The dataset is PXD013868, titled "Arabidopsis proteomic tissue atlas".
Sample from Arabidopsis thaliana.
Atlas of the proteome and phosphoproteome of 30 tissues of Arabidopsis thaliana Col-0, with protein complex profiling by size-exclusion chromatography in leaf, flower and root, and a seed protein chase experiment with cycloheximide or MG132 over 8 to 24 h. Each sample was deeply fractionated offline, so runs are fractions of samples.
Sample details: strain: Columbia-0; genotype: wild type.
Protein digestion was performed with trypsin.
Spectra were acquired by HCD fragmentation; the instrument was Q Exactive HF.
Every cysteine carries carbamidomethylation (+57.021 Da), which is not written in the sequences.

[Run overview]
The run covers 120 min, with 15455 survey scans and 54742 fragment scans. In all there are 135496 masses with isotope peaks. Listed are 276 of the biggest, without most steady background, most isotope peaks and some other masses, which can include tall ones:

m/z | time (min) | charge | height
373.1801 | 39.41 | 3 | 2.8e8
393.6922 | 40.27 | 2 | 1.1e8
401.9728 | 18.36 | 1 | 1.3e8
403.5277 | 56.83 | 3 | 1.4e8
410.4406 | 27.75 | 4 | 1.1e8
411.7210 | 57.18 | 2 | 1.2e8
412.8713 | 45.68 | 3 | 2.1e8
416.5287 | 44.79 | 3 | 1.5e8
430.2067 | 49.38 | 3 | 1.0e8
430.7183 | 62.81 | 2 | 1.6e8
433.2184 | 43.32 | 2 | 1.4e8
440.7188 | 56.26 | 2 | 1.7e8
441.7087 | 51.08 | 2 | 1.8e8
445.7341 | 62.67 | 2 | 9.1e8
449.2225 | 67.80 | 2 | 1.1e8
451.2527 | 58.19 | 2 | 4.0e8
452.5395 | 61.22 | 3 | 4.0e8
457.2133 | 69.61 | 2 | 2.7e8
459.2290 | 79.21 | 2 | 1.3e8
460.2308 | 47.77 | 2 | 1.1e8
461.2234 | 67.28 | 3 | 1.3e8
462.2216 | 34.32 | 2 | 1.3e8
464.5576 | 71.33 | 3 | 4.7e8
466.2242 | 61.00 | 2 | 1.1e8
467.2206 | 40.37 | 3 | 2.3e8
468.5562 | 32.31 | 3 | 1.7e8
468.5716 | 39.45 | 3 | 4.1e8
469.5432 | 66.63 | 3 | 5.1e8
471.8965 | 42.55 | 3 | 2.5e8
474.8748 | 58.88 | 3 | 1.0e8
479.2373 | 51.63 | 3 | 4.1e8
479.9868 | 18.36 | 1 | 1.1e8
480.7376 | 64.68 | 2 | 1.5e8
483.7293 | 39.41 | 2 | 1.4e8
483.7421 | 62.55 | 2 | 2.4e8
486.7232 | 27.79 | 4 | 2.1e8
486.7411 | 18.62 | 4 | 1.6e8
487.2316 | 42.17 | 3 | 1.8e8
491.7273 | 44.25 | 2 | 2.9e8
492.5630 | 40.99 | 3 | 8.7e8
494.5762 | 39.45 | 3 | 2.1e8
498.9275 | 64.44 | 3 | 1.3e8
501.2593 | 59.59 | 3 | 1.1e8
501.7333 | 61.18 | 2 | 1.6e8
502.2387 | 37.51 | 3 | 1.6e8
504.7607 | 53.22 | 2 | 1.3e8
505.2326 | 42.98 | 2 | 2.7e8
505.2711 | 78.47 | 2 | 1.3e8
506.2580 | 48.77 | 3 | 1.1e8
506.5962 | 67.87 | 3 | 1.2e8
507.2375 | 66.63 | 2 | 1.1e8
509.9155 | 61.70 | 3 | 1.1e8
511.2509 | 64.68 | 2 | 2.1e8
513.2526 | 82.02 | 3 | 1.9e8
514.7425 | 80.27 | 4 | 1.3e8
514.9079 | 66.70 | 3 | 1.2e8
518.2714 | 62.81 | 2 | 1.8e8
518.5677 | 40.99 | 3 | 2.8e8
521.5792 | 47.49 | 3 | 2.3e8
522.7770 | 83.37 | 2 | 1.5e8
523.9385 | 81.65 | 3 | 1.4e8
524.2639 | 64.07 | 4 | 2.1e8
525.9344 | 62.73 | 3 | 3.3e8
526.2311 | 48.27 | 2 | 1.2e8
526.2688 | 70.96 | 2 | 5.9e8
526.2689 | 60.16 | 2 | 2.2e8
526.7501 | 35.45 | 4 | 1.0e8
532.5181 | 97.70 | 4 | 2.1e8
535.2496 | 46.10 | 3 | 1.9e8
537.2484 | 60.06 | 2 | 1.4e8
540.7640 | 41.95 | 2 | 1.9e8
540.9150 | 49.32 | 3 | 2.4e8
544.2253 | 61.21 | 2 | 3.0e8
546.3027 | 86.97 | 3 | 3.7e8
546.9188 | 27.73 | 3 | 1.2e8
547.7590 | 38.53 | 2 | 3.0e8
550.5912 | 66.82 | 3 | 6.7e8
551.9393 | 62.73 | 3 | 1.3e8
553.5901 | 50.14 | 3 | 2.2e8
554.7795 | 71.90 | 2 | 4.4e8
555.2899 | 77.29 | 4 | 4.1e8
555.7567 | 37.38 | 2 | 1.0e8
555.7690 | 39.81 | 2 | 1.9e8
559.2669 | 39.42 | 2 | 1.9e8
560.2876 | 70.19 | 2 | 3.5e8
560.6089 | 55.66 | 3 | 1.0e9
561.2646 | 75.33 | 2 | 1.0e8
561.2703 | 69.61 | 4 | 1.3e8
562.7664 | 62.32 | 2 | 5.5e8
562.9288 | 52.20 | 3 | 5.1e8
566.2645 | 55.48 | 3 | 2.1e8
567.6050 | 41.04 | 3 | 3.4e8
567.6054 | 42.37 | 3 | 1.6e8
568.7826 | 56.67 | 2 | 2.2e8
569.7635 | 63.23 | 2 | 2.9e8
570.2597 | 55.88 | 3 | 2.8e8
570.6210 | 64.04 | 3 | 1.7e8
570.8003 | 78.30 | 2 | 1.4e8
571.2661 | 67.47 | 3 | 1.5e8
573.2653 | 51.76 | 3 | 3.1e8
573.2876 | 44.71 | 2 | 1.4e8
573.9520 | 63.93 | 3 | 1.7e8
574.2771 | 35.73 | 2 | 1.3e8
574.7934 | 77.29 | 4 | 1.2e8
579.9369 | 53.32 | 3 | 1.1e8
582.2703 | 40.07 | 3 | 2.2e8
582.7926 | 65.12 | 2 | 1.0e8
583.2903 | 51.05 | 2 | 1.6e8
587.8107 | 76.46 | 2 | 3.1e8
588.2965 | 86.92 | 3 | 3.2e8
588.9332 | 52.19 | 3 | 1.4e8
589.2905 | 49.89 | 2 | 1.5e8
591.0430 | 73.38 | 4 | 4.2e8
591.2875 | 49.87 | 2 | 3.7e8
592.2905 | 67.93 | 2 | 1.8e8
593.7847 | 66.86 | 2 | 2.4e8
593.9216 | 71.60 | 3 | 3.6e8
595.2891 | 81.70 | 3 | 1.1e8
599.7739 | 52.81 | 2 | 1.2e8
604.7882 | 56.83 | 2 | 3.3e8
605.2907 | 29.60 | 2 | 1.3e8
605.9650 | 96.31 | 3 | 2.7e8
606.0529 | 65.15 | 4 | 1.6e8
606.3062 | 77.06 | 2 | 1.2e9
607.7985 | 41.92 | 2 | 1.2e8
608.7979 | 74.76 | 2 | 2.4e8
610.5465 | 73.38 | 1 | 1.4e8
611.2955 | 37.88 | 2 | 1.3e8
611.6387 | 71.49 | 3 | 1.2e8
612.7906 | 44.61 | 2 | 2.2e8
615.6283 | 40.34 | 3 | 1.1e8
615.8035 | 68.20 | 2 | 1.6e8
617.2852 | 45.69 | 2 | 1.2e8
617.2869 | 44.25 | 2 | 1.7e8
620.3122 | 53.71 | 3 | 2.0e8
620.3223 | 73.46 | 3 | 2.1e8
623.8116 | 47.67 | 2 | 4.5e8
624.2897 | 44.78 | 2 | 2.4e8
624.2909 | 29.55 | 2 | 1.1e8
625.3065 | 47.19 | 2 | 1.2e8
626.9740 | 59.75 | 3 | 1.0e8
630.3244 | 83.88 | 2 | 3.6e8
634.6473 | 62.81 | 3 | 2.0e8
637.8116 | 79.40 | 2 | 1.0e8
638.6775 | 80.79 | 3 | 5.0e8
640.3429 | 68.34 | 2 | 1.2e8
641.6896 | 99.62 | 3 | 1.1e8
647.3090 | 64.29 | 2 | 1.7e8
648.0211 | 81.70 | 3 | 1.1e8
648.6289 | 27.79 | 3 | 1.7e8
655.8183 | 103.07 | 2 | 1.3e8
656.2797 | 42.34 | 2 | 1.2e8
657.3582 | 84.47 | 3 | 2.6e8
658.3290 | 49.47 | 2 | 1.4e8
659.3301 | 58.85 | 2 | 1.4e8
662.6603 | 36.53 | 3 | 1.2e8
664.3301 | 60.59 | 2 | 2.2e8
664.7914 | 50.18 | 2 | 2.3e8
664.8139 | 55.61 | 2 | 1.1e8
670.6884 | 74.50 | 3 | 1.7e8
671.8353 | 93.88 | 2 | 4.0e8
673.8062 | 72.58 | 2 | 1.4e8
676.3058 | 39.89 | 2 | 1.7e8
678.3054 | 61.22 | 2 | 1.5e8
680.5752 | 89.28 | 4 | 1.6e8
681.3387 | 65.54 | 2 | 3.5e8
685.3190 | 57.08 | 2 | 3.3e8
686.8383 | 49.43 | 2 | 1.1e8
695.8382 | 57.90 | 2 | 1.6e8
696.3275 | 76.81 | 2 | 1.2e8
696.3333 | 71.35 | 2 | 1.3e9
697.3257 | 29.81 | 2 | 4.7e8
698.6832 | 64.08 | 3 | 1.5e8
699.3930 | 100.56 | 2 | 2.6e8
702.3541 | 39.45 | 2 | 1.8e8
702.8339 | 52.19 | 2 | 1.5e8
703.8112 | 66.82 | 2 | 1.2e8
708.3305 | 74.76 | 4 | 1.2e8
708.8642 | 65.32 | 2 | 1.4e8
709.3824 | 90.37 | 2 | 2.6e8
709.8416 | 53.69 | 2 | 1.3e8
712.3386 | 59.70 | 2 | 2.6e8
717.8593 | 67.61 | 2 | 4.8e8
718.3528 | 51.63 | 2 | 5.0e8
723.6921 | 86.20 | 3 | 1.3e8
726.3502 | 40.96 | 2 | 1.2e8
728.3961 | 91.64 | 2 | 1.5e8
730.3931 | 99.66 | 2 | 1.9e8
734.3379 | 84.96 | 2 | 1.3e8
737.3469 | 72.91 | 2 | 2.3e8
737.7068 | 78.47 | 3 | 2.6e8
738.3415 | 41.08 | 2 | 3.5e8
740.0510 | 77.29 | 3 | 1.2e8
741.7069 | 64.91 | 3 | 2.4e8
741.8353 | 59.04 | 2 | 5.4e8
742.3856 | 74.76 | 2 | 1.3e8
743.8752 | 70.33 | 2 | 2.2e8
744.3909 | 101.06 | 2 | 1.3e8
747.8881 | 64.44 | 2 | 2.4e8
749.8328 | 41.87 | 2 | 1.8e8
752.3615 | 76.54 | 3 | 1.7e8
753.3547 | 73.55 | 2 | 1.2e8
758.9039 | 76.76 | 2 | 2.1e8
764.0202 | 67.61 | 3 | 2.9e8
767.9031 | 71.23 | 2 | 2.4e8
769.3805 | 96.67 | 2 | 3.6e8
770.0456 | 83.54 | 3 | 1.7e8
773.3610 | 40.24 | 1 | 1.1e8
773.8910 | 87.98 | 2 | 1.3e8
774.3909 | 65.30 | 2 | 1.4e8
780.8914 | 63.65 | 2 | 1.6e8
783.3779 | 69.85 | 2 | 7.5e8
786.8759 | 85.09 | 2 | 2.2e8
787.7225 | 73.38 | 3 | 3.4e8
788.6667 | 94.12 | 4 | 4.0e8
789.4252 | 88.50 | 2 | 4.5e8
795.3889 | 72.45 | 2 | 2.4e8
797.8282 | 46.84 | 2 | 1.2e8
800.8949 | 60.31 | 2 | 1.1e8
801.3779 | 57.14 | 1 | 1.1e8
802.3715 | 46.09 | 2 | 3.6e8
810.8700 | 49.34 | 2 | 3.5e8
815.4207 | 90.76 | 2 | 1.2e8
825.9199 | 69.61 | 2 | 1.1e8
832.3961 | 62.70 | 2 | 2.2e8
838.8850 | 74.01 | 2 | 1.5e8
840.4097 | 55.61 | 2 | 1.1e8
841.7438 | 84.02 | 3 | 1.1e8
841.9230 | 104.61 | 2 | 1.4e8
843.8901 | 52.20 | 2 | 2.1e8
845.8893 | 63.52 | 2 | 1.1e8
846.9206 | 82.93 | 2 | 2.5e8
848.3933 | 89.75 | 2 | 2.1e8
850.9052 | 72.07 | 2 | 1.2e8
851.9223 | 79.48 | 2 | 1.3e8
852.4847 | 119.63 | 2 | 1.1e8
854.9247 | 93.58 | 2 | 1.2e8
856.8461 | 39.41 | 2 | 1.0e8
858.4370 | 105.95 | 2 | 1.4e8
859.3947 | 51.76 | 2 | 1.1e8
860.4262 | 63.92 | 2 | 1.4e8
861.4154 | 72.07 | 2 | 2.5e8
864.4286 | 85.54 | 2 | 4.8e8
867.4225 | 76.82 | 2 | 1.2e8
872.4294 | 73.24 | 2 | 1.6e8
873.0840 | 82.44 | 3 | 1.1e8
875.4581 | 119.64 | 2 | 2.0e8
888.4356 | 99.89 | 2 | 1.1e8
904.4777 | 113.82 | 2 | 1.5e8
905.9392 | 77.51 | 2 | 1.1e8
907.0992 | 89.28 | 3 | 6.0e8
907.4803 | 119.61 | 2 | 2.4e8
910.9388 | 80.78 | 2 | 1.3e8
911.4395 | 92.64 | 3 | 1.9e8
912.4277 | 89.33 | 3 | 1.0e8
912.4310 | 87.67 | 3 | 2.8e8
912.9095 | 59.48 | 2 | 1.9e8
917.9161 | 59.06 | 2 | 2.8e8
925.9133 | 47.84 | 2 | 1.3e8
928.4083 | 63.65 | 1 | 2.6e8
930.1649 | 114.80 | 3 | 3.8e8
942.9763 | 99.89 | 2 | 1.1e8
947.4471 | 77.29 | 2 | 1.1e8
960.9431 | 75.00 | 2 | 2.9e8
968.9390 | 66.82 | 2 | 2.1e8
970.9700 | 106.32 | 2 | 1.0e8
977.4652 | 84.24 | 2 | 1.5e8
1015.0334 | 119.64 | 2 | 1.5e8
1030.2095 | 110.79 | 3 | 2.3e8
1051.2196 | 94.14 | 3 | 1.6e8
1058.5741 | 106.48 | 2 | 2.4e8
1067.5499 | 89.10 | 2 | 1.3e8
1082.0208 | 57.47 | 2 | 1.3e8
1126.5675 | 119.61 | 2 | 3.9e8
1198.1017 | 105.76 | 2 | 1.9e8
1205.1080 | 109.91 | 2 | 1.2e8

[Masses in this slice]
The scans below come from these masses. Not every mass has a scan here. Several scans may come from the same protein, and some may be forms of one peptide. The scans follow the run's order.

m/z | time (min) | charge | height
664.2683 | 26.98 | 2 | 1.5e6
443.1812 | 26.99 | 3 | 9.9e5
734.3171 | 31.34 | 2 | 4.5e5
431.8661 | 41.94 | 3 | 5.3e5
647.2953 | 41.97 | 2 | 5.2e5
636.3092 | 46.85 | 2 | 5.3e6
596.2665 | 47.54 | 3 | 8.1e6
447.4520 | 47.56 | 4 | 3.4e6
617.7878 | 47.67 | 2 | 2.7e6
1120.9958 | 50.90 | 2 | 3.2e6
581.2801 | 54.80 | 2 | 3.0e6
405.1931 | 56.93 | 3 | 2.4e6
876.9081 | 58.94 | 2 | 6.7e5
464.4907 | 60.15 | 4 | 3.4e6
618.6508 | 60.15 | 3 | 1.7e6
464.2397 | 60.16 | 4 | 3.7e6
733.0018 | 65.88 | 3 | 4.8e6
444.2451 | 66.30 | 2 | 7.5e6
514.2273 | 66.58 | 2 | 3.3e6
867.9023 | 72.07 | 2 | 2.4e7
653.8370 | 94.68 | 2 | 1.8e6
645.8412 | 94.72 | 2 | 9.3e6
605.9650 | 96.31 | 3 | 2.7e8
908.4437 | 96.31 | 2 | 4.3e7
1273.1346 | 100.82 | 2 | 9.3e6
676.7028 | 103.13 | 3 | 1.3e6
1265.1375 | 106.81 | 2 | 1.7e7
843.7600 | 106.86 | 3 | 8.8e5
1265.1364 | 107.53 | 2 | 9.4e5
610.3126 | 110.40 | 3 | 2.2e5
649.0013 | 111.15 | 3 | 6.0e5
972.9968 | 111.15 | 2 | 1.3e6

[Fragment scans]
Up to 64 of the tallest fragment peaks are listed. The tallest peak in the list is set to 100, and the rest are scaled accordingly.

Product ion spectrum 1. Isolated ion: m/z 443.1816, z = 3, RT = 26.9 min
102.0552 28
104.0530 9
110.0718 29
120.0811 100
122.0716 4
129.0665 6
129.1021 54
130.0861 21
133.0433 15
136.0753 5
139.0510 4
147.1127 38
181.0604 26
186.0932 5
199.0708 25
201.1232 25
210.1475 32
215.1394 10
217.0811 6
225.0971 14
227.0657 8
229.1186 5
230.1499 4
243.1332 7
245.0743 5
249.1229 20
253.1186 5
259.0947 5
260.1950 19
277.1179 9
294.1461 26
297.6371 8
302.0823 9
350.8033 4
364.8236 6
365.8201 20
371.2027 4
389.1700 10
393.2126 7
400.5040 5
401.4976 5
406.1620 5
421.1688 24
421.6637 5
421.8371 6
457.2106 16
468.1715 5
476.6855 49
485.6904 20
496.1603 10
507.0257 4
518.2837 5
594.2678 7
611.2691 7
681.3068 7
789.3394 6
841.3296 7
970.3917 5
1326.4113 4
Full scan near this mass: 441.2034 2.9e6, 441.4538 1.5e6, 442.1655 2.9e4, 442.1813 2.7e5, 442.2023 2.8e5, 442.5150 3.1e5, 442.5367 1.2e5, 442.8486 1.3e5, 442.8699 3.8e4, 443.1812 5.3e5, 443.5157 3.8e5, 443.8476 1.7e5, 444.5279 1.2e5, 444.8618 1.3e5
Candidate sequences:
1. EDLECSHYM[+15.9949]K (secure, 99%)
Protein: Methionine aminopeptidase 2A (MAP2A, Q9FV49) (or a close relative)
Fragment annotation: y1-H2O (129.10); y7-H2O(2+) (476.69); y1 (147.11); H immonium (110.07); a1 (102.06); y2 (294.15); y6(2+) (421.17); y1-NH3 (130.09); y7(2+) (485.69); y3 (457.21); C(cam) immonium (133.04); y6-CH4SO(2+) (389.17); y2-NH3 (277.12); M immonium (104.05); b2-H2O (227.07); y4(2+) (297.64); y6 (841.33); y4 (594.27); y5 (681.31); y3-CH4SO (393.21); a2 (217.08); b2 (245.07); Y immonium (136.08); y2-CH4SO (230.15)

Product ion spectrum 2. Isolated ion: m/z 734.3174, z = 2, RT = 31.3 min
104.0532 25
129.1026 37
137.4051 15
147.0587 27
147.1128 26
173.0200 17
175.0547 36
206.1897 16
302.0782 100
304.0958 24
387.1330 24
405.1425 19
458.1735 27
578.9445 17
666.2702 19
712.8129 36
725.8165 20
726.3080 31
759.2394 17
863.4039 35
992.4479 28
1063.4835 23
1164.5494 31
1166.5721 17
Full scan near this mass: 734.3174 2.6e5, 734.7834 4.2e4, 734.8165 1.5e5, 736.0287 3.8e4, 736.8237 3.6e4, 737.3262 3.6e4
Candidate sequences:
1. [+43.0058]-METAEENEKSEK (probable, 85%)
Protein: Nucleolar protein 56 (At1g56110, A0A178WNA8)
Fragment annotation: y1-H2O (129.10); b1 (175.05); y7 (863.40); y10 (1164.55); y8 (992.45); a1 (147.06); b4-H2O (458.17); y1 (147.11); M immonium (104.05); b3-H2O (387.13); b2 (304.10); y9 (1063.48); precursor-NH3(2+) (725.82); b3 (405.14)

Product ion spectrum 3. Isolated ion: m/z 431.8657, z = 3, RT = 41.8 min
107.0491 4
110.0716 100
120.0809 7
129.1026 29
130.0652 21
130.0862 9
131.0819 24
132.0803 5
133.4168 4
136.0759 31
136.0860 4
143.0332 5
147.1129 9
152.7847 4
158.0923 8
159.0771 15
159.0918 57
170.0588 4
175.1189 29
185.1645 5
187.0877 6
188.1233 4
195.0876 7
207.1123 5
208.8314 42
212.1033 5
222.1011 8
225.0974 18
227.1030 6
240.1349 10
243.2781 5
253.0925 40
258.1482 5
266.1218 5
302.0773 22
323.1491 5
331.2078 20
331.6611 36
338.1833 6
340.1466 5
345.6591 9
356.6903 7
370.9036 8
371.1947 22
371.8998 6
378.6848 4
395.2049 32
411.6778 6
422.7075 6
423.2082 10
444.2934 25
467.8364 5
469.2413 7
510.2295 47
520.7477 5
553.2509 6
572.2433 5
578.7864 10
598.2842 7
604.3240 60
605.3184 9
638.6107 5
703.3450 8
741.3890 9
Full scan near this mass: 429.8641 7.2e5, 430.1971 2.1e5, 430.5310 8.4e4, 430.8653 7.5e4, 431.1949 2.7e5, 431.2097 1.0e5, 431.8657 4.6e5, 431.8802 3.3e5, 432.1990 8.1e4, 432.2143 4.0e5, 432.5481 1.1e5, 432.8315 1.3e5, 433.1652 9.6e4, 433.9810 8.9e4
Candidate sequences:
1. KEPEGGWDGYR (secure, 99%)
Protein: Uncharacterized protein (C24_LOCUS15019, A0A5S9XIU0)
Fragment annotation: W immonium (159.09); y4 (510.23); y3 (395.20); Y immonium (136.08); y1 (175.12); b2-H2O (240.13); y1-NH3 (158.09); b6 (598.28); y2 (338.18); y5-NH3(2+) (340.15); b2 (258.15)

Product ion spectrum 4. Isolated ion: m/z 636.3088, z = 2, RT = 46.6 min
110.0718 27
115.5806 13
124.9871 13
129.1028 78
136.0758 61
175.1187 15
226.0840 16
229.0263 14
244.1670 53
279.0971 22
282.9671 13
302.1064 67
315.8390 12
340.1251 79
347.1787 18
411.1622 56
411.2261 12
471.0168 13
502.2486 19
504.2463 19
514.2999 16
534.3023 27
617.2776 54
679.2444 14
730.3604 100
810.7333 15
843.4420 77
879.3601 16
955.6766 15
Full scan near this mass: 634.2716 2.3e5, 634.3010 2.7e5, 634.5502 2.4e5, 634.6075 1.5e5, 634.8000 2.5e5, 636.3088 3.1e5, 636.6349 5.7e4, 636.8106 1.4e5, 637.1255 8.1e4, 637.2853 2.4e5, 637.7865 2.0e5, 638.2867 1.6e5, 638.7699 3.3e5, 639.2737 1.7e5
Candidate sequences:
1. ENNALIDEEPK (secure, 98%)
Protein: DEAD-box ATP-dependent RNA helicase 27 (RH27, Q9SB89)
Fragment annotation: y6 (730.36); b3-H2O (340.13); y1-H2O (129.10); y7 (843.44); b4-H2O (411.16); y5 (617.28); y2 (244.17); y4 (502.25); b2-H2O (226.08)

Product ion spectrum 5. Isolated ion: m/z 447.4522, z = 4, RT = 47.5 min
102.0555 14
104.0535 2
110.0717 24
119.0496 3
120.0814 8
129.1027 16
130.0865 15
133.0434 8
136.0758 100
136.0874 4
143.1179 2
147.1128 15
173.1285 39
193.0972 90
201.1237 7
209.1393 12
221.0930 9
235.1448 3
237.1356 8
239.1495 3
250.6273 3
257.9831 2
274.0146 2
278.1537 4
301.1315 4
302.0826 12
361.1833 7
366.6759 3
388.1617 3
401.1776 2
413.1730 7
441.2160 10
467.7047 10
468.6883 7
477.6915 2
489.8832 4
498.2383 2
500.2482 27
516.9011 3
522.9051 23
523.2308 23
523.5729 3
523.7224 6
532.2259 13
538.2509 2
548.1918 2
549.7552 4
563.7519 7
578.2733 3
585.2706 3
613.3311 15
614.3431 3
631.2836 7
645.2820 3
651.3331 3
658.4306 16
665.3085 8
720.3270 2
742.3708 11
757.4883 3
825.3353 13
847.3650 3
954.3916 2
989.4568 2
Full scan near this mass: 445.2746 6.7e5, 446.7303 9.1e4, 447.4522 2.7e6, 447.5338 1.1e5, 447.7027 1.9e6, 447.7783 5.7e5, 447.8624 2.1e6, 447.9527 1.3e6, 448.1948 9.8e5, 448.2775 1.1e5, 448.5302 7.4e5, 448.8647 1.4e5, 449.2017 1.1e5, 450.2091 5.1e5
Candidate sequences:
1. GYVREDLECSHYMK (secure, 99%)
Protein: Methionine aminopeptidase 2A (MAP2A, Q9FV49) (or a close relative)
Fragment annotation: Y immonium (136.08); a2 (193.10); internal VRED (500.25); H immonium (110.07); y12(3+) (522.91); y1-H2O (129.10); y1 (147.11); y1-NH3 (130.09); E immonium (102.06); y6 (825.34); y3 (441.22); b2 (221.09); y5 (665.31); C(cam) immonium (133.04); y7-H2O(2+) (468.69); y6(2+) (413.17); y11(3+) (489.88); y2 (278.15); internal HY (301.13); y4 (578.27); internal SHY (388.16); y7(2+) (477.69); b6 (720.33); M immonium (104.05); y7 (954.39); internal CSHY (548.19); internal RED (401.18)

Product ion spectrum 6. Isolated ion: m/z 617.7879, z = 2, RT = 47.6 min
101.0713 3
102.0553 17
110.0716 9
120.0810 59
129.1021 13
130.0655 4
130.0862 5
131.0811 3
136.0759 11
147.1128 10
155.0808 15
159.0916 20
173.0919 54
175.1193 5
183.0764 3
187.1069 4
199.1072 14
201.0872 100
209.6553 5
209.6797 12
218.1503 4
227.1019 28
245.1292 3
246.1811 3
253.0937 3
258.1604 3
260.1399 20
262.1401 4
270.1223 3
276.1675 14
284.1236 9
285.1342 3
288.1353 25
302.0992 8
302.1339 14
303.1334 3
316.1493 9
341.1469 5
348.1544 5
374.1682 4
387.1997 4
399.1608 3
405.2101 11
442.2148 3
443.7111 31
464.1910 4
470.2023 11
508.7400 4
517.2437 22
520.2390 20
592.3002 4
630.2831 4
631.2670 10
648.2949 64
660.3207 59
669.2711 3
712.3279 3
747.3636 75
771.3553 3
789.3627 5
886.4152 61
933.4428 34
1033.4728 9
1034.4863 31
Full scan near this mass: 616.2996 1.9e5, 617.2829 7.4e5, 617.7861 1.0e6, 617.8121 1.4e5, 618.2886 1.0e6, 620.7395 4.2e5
Candidate sequences:
1. AETWVQDETR (secure, 99%)
Protein: Trihelix transcription factor GT-1 (GT-1, Q9FX53)
Fragment annotation: b2 (201.09); y6 (747.36); y5 (648.29); a2 (173.09); y7 (933.44); y8 (1034.49); internal TW (288.14); internal TW-CO (260.14); W immonium (159.09); y4 (520.24); E immonium (102.06); y2 (276.17); b3 (302.13); b4-H2O (470.20); y3 (405.21); y5-NH3 (631.27); b3-H2O (284.12); y1 (175.12); y3-H2O (387.20); y8-H2O(2+) (508.74); y5-H2O (630.28); b2-H2O (183.08); internal TW-H2O (270.12); Q immonium (101.07)
Probably mixed in: AEFPEPSEEAK (2+, m/z 617.29): y1 (147.11); y2 (218.15); b3 (348.15); y6 (660.32); y7 (789.36); y8 (886.42)

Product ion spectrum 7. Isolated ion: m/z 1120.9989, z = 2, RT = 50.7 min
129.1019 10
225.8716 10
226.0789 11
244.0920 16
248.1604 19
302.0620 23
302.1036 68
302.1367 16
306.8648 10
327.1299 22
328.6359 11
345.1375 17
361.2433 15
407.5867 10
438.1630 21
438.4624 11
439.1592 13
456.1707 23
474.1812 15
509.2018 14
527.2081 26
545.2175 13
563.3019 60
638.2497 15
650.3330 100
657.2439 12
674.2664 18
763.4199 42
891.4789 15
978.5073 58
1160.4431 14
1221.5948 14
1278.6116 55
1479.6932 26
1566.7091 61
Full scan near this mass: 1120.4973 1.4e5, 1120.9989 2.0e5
Candidate sequences:
1. ENTEAESSNGNESQLSSDLTK with an M+1 precursor (secure, 99%)
Protein: Methionine aminopeptidase 2A (MAP2A, Q9FV49)
Fragment annotation: y6 (650.33); y15 (1566.71); y5 (563.30); y9 (978.51); y12 (1278.61); y7 (763.42); b5-H2O (527.21); y14 (1479.69); b4-H2O (456.17); b3-H2O (327.13); y2 (248.16); b6 (674.27); b3 (345.14); b2 (244.09); y3 (361.24); y8 (891.48); b4 (474.18); y11 (1221.59); b5 (545.22); b2-H2O (226.08); y1-H2O (129.10)

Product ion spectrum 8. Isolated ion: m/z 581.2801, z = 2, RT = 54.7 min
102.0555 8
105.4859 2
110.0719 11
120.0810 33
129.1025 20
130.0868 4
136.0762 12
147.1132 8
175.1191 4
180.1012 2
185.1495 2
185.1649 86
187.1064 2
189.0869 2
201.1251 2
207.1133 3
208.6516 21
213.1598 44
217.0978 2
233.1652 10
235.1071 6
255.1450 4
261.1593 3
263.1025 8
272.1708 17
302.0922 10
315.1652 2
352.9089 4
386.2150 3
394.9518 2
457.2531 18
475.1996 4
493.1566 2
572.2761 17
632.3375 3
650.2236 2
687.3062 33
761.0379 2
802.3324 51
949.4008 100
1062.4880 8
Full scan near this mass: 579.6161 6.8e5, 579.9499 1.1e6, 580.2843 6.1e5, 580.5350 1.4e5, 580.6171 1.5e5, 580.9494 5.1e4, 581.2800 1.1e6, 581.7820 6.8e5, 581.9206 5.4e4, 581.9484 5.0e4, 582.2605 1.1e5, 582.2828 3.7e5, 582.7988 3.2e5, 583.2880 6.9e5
Candidate sequences:
1. VLFDDDANPR (secure, 99%)
Protein: Serine/threonine-protein kinase BSK8 (BSK8, Q9FHD7)
Fragment annotation: y8 (949.40); a2 (185.16); y7 (802.33); b2 (213.16); F immonium (120.08); y6 (687.31); y4 (457.25); y5 (572.28); y2 (272.17); internal LF-CO (233.17); y9 (1062.49); internal FD (263.10); internal FD-CO (235.11); y8(2+) (475.20); y2-NH3 (255.15); y1 (175.12); y3 (386.22); internal LF (261.16); internal FDDD (493.16)

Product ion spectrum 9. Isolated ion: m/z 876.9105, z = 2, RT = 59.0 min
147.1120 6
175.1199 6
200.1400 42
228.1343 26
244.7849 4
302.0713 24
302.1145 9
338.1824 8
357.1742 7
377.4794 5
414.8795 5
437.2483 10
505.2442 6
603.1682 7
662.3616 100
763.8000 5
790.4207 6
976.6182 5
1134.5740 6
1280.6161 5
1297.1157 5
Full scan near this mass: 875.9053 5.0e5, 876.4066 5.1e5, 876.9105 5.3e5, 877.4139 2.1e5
Candidate sequences:
1. NIENM[+15.9949]DDLQPGAVYR with an M+2 precursor (secure, 99%)
Protein: Trihelix transcription factor GT-1 (GT-1, Q9FX53)
Fragment annotation: y6 (662.36); a2 (200.14); b2 (228.13); y3 (437.25); y2 (338.18); b3 (357.17); y1 (175.12); y7 (790.42); y11 (1280.62)

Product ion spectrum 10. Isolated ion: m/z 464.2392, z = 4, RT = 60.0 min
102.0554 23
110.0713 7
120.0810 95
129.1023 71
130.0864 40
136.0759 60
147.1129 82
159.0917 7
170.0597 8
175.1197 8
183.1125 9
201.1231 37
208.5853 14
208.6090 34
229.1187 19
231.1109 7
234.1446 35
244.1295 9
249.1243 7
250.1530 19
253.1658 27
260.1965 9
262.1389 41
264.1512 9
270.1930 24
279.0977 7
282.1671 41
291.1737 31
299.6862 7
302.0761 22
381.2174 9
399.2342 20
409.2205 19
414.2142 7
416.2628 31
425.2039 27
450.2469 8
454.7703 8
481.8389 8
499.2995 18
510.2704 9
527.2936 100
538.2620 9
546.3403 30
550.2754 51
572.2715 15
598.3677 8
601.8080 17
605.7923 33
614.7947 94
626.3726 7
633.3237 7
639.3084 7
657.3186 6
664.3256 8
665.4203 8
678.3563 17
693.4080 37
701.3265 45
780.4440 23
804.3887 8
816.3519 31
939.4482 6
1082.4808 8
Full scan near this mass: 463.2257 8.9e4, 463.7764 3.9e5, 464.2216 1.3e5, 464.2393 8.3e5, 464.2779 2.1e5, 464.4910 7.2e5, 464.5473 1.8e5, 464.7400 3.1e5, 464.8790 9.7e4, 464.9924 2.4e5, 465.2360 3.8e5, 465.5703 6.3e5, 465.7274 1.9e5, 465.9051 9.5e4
Candidate sequences:
1. LREQVEERLEFYDK (secure, 99%)
Protein: Nucleolar protein 56 (At1g56110, A0A178WNA8)
Fragment annotation: b4 (527.29); F immonium (120.08); y9(2+) (614.79); y1 (147.11); y1-H2O (129.10); Y immonium (136.08); y8(2+) (550.28); y2 (262.14); y1-NH3 (130.09); internal VE-CO (201.12); y9-H2O(2+) (605.79); y3 (425.20); b2-NH3 (253.17); b2 (270.19); E immonium (102.06); b3 (399.23); internal VE (229.12); a4 (499.30); y4 (572.27); b4-NH3 (510.27); y2-H2O (244.13); b4(2+) (264.15); y10(2+) (664.33); b10-NH3(2+) (633.32); internal YD (279.10)

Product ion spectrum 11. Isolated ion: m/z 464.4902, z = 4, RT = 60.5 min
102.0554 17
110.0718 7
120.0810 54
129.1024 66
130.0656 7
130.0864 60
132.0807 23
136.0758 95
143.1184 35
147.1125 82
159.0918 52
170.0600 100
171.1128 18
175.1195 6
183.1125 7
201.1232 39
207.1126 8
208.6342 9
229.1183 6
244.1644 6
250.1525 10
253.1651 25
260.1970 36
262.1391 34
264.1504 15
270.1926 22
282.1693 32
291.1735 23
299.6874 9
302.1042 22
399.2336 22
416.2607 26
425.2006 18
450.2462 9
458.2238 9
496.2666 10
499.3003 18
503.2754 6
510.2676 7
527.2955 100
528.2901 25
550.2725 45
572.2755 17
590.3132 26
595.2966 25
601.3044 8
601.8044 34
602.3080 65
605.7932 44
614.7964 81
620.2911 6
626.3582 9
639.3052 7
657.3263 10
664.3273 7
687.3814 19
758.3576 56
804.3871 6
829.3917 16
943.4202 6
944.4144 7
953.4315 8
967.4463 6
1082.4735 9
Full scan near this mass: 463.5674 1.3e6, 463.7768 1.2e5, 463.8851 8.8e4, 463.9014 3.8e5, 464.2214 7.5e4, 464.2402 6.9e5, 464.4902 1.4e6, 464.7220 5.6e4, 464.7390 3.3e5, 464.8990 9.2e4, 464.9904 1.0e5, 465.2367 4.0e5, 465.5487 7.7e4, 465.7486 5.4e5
Candidate sequences:
1. LREQVEERLEFYDK with an M+1 precursor (secure, 99%)
Protein: Nucleolar protein 56 (At1g56110, A0A178WNA8)
Fragment annotation: b4 (527.30); Y immonium (136.08); y1 (147.11); y9(2+) (614.80); y1-H2O (129.10); y1-NH3 (130.09); F immonium (120.08); y8(2+) (550.27); y9-H2O(2+) (605.79); internal VE-CO (201.12); y2 (262.14); b2-NH3 (253.17); b2 (270.19); b3 (399.23); y3 (425.20); a4 (499.30); E immonium (102.06); y4 (572.28); b4(2+) (264.15); b5 (626.36); y10(2+) (664.33); b4-NH3 (510.27); internal VE (229.12)

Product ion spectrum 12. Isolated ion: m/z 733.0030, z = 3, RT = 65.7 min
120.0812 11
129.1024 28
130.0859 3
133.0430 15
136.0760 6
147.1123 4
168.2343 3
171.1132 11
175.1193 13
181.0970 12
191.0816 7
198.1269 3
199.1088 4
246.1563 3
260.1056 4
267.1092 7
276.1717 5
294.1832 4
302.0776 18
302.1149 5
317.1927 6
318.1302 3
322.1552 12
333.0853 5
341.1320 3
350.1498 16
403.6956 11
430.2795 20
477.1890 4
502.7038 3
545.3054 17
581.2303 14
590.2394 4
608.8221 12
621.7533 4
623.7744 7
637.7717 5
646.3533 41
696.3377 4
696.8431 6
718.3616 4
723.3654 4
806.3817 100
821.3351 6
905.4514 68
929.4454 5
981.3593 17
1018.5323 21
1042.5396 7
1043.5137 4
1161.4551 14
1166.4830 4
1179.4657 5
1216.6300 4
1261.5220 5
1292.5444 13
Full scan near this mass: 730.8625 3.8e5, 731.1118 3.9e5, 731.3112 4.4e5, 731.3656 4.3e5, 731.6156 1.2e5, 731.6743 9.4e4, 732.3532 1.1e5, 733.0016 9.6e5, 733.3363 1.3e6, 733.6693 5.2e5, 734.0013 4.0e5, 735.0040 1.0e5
Candidate sequences:
1. FKDEEGDCPTLVCTDLAAR (secure, 98%)
Protein: DEAD-box ATP-dependent RNA helicase 39 (RH39, Q56X76)
Fragment annotation: y7 (806.38); y8 (905.45); y6 (646.35); y9 (1018.53); y4 (430.28); y5 (545.31); b8 (981.36); C(cam) immonium (133.04); b10-H2O(2+) (581.23); b10-H2O (1161.46); b11 (1292.54); y1 (175.12); internal PT-H2O (181.10); y11(2+) (608.82); F immonium (120.08); y7(2+) (403.70); internal PT-CO (171.11); b7 (821.34); y3 (317.19); b11-H2O(2+) (637.77); b2 (276.17); internal GDC (333.09); b10 (1179.47); y11 (1216.63); internal PT (199.11); internal VC (260.11); b10(2+) (590.24); y2 (246.16)

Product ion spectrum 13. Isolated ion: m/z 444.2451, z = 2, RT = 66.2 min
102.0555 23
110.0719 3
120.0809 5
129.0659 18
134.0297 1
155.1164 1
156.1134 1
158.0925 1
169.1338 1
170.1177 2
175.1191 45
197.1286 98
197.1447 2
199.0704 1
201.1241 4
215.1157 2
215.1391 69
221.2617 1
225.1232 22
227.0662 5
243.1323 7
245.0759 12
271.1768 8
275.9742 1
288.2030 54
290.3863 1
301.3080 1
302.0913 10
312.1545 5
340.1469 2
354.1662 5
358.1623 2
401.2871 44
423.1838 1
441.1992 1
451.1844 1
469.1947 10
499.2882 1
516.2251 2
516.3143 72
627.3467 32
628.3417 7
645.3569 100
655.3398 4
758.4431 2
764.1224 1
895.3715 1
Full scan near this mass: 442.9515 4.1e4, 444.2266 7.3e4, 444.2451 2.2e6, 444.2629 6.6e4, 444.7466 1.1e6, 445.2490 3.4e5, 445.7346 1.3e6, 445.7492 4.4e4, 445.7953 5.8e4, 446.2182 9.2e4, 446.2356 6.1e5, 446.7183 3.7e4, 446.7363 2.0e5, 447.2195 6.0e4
Candidate sequences:
1. EIEDILR (favoured, 75%)
2. ELEDLLR (outside chance, 10%)
3. ELEDIIR (outside chance, 10%)
Protein: Trihelix transcription factor GT-1 (GT-1, Q9FX53) (or a close relative)
Fragment annotation (best match): y5 (645.36); y4 (516.31); a2 (215.14); y2 (288.20); y1 (175.12); y3 (401.29); y5-H2O (627.35); a1 (102.06); b2-H2O (225.12); internal ED (245.08); b4-H2O (469.19); y2-NH3 (271.18); b2 (243.13); internal ED-H2O (227.07); b3-H2O (354.17); internal IED (358.16); y6 (758.44); y1-NH3 (158.09); y4-NH3 (499.29)

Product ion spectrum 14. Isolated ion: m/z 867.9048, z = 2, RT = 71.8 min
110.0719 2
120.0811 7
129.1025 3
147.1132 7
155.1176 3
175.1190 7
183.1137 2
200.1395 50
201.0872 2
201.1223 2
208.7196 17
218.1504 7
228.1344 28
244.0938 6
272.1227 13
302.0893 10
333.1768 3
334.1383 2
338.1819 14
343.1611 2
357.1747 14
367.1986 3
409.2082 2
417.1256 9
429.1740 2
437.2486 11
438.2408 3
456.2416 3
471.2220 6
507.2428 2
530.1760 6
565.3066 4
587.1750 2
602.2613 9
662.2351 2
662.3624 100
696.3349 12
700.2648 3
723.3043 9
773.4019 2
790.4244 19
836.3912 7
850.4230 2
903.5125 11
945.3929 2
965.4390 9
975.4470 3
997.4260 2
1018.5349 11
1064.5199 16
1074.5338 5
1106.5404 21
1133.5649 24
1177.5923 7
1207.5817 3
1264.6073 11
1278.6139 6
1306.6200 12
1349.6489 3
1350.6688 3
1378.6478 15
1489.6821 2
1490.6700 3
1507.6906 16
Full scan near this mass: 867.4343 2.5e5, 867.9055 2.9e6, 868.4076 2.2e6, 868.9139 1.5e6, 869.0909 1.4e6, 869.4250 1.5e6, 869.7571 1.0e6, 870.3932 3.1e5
Candidate sequences:
1. NIENMDDLQPGAVYR (probable, 90%)
Protein: Trihelix transcription factor GT-1 (GT-1, Q9FX53)
Fragment annotation: y6 (662.36); a2 (200.14); b2 (228.13); y10 (1133.56); y7 (790.42); y13 (1507.69); y12 (1378.65); y2 (338.18); b3 (357.17); y8 (903.51); y3 (437.25); y9 (1018.53); y11 (1264.61); b5 (602.26); y1 (175.12); b4 (471.22); internal EN (244.09); y5 (565.31); b6-NH3 (700.26); y13-NH3 (1490.67); y13-H2O (1489.68); b8 (945.39); y7-NH3 (773.40)

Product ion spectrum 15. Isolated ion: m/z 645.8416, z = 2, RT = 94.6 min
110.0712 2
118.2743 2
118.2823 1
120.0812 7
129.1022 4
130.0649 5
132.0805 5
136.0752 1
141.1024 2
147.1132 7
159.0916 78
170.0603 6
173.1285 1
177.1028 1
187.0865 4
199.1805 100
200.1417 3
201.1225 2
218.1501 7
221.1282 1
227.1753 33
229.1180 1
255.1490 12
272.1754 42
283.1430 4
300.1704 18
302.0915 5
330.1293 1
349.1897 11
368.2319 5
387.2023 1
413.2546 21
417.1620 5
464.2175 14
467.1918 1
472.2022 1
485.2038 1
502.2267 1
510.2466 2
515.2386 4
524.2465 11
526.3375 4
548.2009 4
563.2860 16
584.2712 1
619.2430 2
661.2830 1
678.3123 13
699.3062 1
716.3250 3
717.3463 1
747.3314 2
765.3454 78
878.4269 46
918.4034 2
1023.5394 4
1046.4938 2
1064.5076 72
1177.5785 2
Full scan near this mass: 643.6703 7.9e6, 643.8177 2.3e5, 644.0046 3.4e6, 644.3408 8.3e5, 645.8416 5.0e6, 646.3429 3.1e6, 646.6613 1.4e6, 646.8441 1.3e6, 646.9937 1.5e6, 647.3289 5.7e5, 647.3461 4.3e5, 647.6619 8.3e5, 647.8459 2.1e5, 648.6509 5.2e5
Candidate sequences:
1. LIWLSDVDMAK (secure, 99%)
Protein: Chloride conductance regulatory protein ICln (At5g62290, Q9LVA7)
Fragment annotation: a2 (199.18); y7 (765.35); W immonium (159.09); y9 (1064.51); y8 (878.43); internal IW-CO (272.18); b2 (227.18); b3 (413.25); internal IW (300.17); y5 (563.29); y4 (464.22); y6 (678.31); y3 (349.19); y9-NH3(2+) (524.25); y1 (147.11); y2 (218.15); internal SDVD (417.16); b4 (526.34); y1-H2O (129.10); y2-NH3 (201.12); y7-H2O (747.33); y9-H2O (1046.49); internal WLS (387.20); internal WLSD (502.23); internal DVD (330.13); y6-NH3 (661.28)

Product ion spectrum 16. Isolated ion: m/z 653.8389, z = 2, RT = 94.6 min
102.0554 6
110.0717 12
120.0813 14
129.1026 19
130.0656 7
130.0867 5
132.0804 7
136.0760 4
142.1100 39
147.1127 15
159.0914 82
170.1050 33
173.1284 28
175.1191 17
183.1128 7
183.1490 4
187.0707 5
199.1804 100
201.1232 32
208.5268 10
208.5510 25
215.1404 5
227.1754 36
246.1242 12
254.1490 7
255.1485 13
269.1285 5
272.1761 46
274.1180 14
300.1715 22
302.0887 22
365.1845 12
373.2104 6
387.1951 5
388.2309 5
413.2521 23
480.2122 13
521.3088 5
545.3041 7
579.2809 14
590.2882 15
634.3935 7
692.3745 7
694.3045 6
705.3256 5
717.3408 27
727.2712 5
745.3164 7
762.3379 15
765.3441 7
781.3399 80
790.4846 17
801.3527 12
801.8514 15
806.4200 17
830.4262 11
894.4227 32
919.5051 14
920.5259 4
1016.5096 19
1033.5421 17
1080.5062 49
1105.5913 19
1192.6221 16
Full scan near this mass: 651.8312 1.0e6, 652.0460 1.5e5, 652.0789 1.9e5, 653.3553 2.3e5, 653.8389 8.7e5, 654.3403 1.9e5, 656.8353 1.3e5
Against scan 15, the neutral mass is about 15.99 Da heavier. Recurring here: scan 15's b2, b3 and y1. Moved by the same mass: scan 15's y3 to 365.18, y4 to 480.21, y5 to 579.28, y6 to 694.30, y7 to 781.34.
Candidate sequences:
1. LIWLSDVDM[+15.9949]AK (secure, 99%)
Protein: Chloride conductance regulatory protein ICln (At5g62290, Q9LVA7)
Fragment annotation: a2 (199.18); W immonium (159.09); y7 (781.34); y9 (1080.51); internal IW-CO (272.18); b2 (227.18); y2-NH3 (201.12); y8 (894.42); y7-CH4SO (717.34); b3 (413.25); internal IW (300.17); y1-H2O (129.10); y9-CH4SO (1016.51); y1 (147.11); y5 (579.28); y4 (480.21); y3 (365.18); y8-CH4SO (830.43); y6 (694.30); y1-NH3 (130.09)

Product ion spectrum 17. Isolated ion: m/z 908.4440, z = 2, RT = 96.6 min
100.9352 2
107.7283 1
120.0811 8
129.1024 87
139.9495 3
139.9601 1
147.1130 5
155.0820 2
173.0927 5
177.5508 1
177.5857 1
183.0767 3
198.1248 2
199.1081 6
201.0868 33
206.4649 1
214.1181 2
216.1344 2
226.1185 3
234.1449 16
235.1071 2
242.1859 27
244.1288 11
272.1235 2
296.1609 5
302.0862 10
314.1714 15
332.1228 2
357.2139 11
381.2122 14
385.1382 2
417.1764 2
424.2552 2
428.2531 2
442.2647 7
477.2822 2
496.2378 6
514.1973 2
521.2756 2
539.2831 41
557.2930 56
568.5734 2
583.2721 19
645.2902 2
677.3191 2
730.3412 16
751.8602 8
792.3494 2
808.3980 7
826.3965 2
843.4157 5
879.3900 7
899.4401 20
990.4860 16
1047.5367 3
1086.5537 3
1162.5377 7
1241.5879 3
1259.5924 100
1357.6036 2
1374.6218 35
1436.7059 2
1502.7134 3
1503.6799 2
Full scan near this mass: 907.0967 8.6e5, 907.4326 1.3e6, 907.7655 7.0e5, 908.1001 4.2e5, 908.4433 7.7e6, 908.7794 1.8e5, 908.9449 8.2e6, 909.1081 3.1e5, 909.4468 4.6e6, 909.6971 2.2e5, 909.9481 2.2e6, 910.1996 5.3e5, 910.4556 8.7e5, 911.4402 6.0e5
Candidate sequences:
1. EALKDPGDFLFSDFSK (secure, 99%)
Protein: Ubiquitin-activating enzyme E1 1 (UBA1, P93028)
Fragment annotation: y11 (1259.59); y1-H2O (129.10); b5 (557.29); b5-H2O (539.28); y12 (1374.62); b2 (201.09); internal LK (242.19); precursor-H2O(2+) (899.44); y5 (583.27); y2 (234.14); y6 (730.34); y8 (990.49); b3 (314.17); y3 (381.21); internal LKD (357.21); internal KD (244.13); y13(2+) (751.86); F immonium (120.08); y10 (1162.54); b4 (442.26); y14(2+) (808.40); y4 (496.24); y1 (147.11); b3-H2O (296.16); y7 (843.42); a2 (173.09); y13 (1502.71); y11-H2O (1241.59); b10 (1086.55); b2-H2O (183.08); b4-H2O (424.26); y2-H2O (216.13); internal ALKD (428.25); internal DPGD (385.14); b8 (826.40); internal PGDF (417.18); y12-NH3 (1357.60); internal PG (155.08); internal FS (235.11)

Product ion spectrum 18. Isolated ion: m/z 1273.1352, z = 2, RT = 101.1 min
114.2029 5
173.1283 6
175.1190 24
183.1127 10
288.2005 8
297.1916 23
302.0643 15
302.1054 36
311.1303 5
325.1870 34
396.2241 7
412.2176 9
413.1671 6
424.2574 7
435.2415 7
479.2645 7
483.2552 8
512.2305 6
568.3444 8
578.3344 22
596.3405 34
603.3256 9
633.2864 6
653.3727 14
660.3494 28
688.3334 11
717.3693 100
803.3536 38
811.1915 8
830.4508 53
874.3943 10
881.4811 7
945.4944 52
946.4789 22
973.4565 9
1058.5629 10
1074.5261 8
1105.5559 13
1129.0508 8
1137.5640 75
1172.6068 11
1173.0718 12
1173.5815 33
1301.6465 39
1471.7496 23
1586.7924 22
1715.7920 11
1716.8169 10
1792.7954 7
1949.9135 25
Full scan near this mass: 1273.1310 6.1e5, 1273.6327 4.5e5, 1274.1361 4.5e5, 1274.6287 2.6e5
Candidate sequences:
1. VTAPGGISFEDGIENIDIGGPAM[+15.9949]IR (secure, 99%)
Protein: hypothetical protein (AT9943_LOCUS8524, A0A7G2EHA6)
Fragment annotation: y7 (717.37); y22(2+) (1137.56); b9 (830.45); y9 (945.49); y12 (1301.65); b7 (596.34); internal PGGI (325.19); y6 (660.35); y18 (1949.91); y1 (175.12); y14 (1471.75); y15 (1586.79); b7-H2O (578.33); y7-CH4SO (653.37); y22-CH4SO(2+) (1105.56); y23(2+) (1173.07); y11 (1172.61); b17 (1715.79); b2-H2O (183.11); y10 (1058.56); y5 (603.33); internal PGGIS (412.22); b6 (483.26); y22-NH3(2+) (1129.05); b11 (1074.53); y2 (288.20); a7 (568.34); y3 (435.24); y9-CH4SO (881.48); a2 (173.13)

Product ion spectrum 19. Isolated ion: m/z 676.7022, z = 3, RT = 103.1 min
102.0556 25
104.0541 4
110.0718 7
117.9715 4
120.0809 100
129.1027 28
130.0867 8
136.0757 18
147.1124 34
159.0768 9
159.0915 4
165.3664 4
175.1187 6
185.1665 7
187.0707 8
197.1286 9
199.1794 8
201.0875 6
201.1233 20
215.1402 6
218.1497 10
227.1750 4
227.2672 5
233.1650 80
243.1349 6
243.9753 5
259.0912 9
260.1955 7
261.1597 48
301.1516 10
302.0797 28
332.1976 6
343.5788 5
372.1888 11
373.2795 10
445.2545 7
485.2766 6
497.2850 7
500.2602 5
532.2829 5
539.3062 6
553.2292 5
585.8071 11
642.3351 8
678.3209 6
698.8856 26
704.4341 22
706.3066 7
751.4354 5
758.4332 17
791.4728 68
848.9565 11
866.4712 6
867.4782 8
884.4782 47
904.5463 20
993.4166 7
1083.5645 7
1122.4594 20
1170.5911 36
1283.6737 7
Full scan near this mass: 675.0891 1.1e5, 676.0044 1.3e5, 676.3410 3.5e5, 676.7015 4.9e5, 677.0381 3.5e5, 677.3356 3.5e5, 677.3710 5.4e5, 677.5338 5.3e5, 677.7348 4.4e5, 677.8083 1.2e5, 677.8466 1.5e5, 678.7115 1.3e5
Candidate sequences:
1. LFASNVLISGMHGLGAEIAK (probable, 90%)
Protein: Ubiquitin-activating enzyme E1 1 (UBA1, P93028)
Fragment annotation: F immonium (120.08); a2 (233.17); b2 (261.16); y18(2+) (884.48); y12 (1170.59); y1 (147.11); y1-H2O (129.10); y14(2+) (698.89); E immonium (102.06); y2-NH3 (201.12); y8 (758.43); y17(2+) (848.96); internal ASNV (372.19); y12(2+) (585.81); internal SNV (301.15); y2 (218.15); internal AS (159.08); y1-NH3 (130.09); y13(2+) (642.34); internal LI-CO (199.18); H immonium (110.07); y13 (1283.67); y11 (1083.56); internal EI-CO (215.14); b3 (332.20); internal EI (243.13); internal AE (201.09); internal LI (227.18); M immonium (104.05)

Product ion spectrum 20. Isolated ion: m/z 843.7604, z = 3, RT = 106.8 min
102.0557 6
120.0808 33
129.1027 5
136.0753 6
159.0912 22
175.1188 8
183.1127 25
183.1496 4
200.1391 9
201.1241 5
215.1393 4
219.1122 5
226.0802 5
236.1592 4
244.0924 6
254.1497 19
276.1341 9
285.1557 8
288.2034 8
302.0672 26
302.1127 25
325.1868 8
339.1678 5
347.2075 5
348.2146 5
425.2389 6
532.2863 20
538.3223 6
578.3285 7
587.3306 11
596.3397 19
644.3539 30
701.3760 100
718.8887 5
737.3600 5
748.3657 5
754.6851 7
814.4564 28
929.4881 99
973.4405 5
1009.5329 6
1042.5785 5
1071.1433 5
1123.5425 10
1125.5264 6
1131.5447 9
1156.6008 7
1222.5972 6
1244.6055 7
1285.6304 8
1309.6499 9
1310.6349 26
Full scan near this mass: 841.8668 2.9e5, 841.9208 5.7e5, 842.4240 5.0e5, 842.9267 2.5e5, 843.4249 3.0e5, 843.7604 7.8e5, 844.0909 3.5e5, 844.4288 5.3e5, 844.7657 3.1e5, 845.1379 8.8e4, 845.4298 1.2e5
Against scan 18, the neutral mass is about 16.00 Da lighter. Shared peaks include scan 18's b7, y1 and y2. Moved by the same mass: that scan's y5 to 587.33, y6 to 644.35, y7 to 701.38, y9 to 929.49, y10 to 1042.58.
Candidate sequences:
1. VTAPGGISFEDGIENIDIGGPAMIR (secure, 99%)
Protein: hypothetical protein (AT9943_LOCUS8524, A0A7G2EHA6)
Fragment annotation: y7 (701.38); y9 (929.49); F immonium (120.08); y6 (644.35); y8 (814.46); b2-H2O (183.11); b3-H2O (254.15); b7 (596.34); y5 (587.33); b12 (1131.54); internal PGGI (325.19); y1 (175.12); y2 (288.20); y11 (1156.60); b7-H2O (578.33); b13 (1244.61); E immonium (102.06); internal EN (244.09); b2 (201.12); y10 (1042.58); internal EN-H2O (226.08)

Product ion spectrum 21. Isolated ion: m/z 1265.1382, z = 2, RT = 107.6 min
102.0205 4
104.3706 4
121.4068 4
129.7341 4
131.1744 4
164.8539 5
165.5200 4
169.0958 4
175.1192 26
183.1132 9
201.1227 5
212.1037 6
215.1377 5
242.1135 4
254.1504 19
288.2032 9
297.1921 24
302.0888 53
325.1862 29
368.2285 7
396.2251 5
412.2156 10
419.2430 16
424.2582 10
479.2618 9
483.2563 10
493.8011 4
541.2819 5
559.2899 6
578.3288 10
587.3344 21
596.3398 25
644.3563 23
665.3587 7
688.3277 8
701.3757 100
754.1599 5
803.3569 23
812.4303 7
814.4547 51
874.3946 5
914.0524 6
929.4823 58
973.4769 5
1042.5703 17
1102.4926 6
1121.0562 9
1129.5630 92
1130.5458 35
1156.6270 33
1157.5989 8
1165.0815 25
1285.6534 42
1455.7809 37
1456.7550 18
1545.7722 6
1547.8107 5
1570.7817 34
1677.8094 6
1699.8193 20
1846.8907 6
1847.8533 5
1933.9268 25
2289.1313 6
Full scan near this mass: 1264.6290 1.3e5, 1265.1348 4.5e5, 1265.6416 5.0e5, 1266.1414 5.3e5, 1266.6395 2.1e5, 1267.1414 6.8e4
Same neutral mass as scan 20, in a different charge state. Recurring here: that scan's y2, y5, y6, y7, y8, y9, y10 and y11.
Candidate sequences:
1. VTAPGGISFEDGIENIDIGGPAMIR (secure, 99%)
Protein: hypothetical protein (AT9943_LOCUS8524, A0A7G2EHA6)
Fragment annotation: y7 (701.38); y22(2+) (1129.56); y9 (929.48); y8 (814.45); y12 (1285.65); y14 (1455.78); y15 (1570.78); y11 (1156.63); internal PGGI (325.19); y1 (175.12); y18 (1933.93); b7 (596.34); y23(2+) (1165.08); y6 (644.36); y5 (587.33); y16 (1699.82); b3-H2O (254.15); y10 (1042.57); y3 (419.24); internal PGGIS (412.22); b7-H2O (578.33); b6 (483.26); b2-H2O (183.11); y2 (288.20); y22-NH3(2+) (1121.06); b8-H2O (665.36); b9-H2O (812.43); y17 (1846.89); internal PGGISF (559.29); internal PGG (212.10); b2 (201.12); internal AP (169.10)

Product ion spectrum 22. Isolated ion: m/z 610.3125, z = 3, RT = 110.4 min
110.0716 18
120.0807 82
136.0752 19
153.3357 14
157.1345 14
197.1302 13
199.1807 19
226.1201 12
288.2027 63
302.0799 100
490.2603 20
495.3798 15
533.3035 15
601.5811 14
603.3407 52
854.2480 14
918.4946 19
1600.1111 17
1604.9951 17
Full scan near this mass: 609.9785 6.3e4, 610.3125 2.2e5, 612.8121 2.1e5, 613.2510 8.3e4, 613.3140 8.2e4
Candidate sequences:
1. SHPQFEALDSILSDLR with an M+1 precursor (probable, 90%)
Protein: hypothetical protein (AT9943_LOCUS8524, A0A7G2EHA6)
Fragment annotation: F immonium (120.08); y2 (288.20); y5 (603.34); y4 (490.26); y8 (918.49); H immonium (110.07); internal PQ (226.12)

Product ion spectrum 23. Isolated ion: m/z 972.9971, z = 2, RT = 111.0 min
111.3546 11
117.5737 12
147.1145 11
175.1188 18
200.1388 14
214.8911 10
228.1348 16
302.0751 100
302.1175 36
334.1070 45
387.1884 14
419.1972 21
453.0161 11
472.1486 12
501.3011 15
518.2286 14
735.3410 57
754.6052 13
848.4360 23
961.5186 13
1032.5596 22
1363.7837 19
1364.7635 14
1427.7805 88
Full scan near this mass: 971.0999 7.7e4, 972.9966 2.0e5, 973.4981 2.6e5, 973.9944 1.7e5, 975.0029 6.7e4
Candidate sequences:
1. MSDIAPNLAALIGEM[+15.9949]VGAR (probable, 90%)
Protein: Nucleolar protein 56 (At1g56110, A0A178WNA8)
Fragment annotation: y14 (1427.78); y7 (735.34); b3 (334.11); y8 (848.44); y10 (1032.56); y1 (175.12); internal NL (228.13); internal SDIA (387.19); internal NL-CO (200.14); b5 (518.23); y9 (961.52)

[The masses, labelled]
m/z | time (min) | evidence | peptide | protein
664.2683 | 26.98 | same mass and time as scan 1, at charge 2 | EDLECSHYM[+15.9949]K | MAP2A (or a close relative)
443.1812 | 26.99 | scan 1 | EDLECSHYM[+15.9949]K | MAP2A (or a close relative)
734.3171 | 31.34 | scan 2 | [+43.0058]-METAEENEKSEK | Nucleolar protein 56 (A0A178WNA8)
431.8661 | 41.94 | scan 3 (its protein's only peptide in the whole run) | KEPEGGWDGYR | Uncharacterized protein (A0A5S9XIU0) (rests on one peptide)
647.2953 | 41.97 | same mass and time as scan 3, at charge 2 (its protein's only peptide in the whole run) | KEPEGGWDGYR | Uncharacterized protein (A0A5S9XIU0) (rests on one peptide)
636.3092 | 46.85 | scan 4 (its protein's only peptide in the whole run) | ENNALIDEEPK | RH27 (rests on one peptide)
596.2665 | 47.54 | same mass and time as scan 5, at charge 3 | GYVREDLECSHYMK | MAP2A (or a close relative)
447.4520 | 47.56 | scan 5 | GYVREDLECSHYMK | MAP2A (or a close relative)
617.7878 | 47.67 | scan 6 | AETWVQDETR | GT-1
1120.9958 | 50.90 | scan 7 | ENTEAESSNGNESQLSSDLTK with an M+1 precursor | MAP2A
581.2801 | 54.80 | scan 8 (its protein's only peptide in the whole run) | VLFDDDANPR | BSK8 (rests on one peptide)
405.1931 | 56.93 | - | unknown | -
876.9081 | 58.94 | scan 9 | NIENM[+15.9949]DDLQPGAVYR with an M+2 precursor | GT-1
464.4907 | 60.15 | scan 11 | LREQVEERLEFYDK with an M+1 precursor | Nucleolar protein 56 (A0A178WNA8)
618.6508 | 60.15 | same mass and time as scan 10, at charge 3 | LREQVEERLEFYDK | Nucleolar protein 56 (A0A178WNA8)
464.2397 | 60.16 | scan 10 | LREQVEERLEFYDK | Nucleolar protein 56 (A0A178WNA8)
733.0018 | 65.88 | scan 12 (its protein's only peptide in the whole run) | FKDEEGDCPTLVCTDLAAR | RH39 (rests on one peptide)
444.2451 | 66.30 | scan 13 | EIEDILR (I or L uncertain) | GT-1 (or a close relative)
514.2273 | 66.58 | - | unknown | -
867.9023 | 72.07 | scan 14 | NIENMDDLQPGAVYR | GT-1
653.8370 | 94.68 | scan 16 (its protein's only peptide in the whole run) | LIWLSDVDM[+15.9949]AK | At5g62290 (rests on one peptide)
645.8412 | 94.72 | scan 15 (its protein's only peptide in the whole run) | LIWLSDVDMAK | At5g62290 (rests on one peptide)
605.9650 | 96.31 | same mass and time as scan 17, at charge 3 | EALKDPGDFLFSDFSK | UBA1
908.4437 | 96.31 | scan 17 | EALKDPGDFLFSDFSK | UBA1
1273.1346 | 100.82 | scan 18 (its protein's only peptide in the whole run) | VTAPGGISFEDGIENIDIGGPAM[+15.9949]IR | hypothetical protein (A0A7G2EHA6) (rests on one peptide)
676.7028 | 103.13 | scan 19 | LFASNVLISGMHGLGAEIAK | UBA1
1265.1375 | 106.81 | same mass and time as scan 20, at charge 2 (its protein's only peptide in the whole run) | VTAPGGISFEDGIENIDIGGPAMIR | hypothetical protein (A0A7G2EHA6) (rests on one peptide)
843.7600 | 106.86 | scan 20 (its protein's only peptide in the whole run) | VTAPGGISFEDGIENIDIGGPAMIR | hypothetical protein (A0A7G2EHA6) (rests on one peptide)
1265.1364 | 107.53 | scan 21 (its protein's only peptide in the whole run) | VTAPGGISFEDGIENIDIGGPAMIR | hypothetical protein (A0A7G2EHA6) (rests on one peptide)
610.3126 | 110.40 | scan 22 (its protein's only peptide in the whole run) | SHPQFEALDSILSDLR with an M+1 precursor | hypothetical protein (A0A7G2EHA6) (rests on one peptide)
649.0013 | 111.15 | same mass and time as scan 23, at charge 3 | MSDIAPNLAALIGEM[+15.9949]VGAR | Nucleolar protein 56 (A0A178WNA8)
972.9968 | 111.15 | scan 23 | MSDIAPNLAALIGEM[+15.9949]VGAR | Nucleolar protein 56 (A0A178WNA8)

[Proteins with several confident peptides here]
- Scans 1, 5 and 7: 3 peptides of Methionine aminopeptidase 2A (MAP2A, Q9FV49). These scans cover residues 14-34 and 335-348 of its 441 residues. 2 of the peptides could also come from a close relative.
- Scans 2, 10, 11 and 23: 3 peptides of Nucleolar protein 56 (At1g56110, A0A178WNA8). These scans cover residues 292-310, 400-413 and 480-491 of its 522 residues.
- Scans 6, 9, 13 and 14: 3 peptides of Trihelix transcription factor GT-1 (GT-1, Q9FX53). These scans cover residues 84-93, 166-172 and 389-403 of its 406 residues. 1 of the peptides could also come from a close relative.
- Scans 17 and 19: 2 peptides of Ubiquitin-activating enzyme E1 1 (UBA1, P93028). These scans cover residues 93-112 and 334-349 of its 1080 residues.
- Scans 18, 20, 21 and 22: 2 peptides of hypothetical protein (AT9943_LOCUS8524, A0A7G2EHA6). These scans cover residues 178-202 and 1176-1191 of its 1212 residues.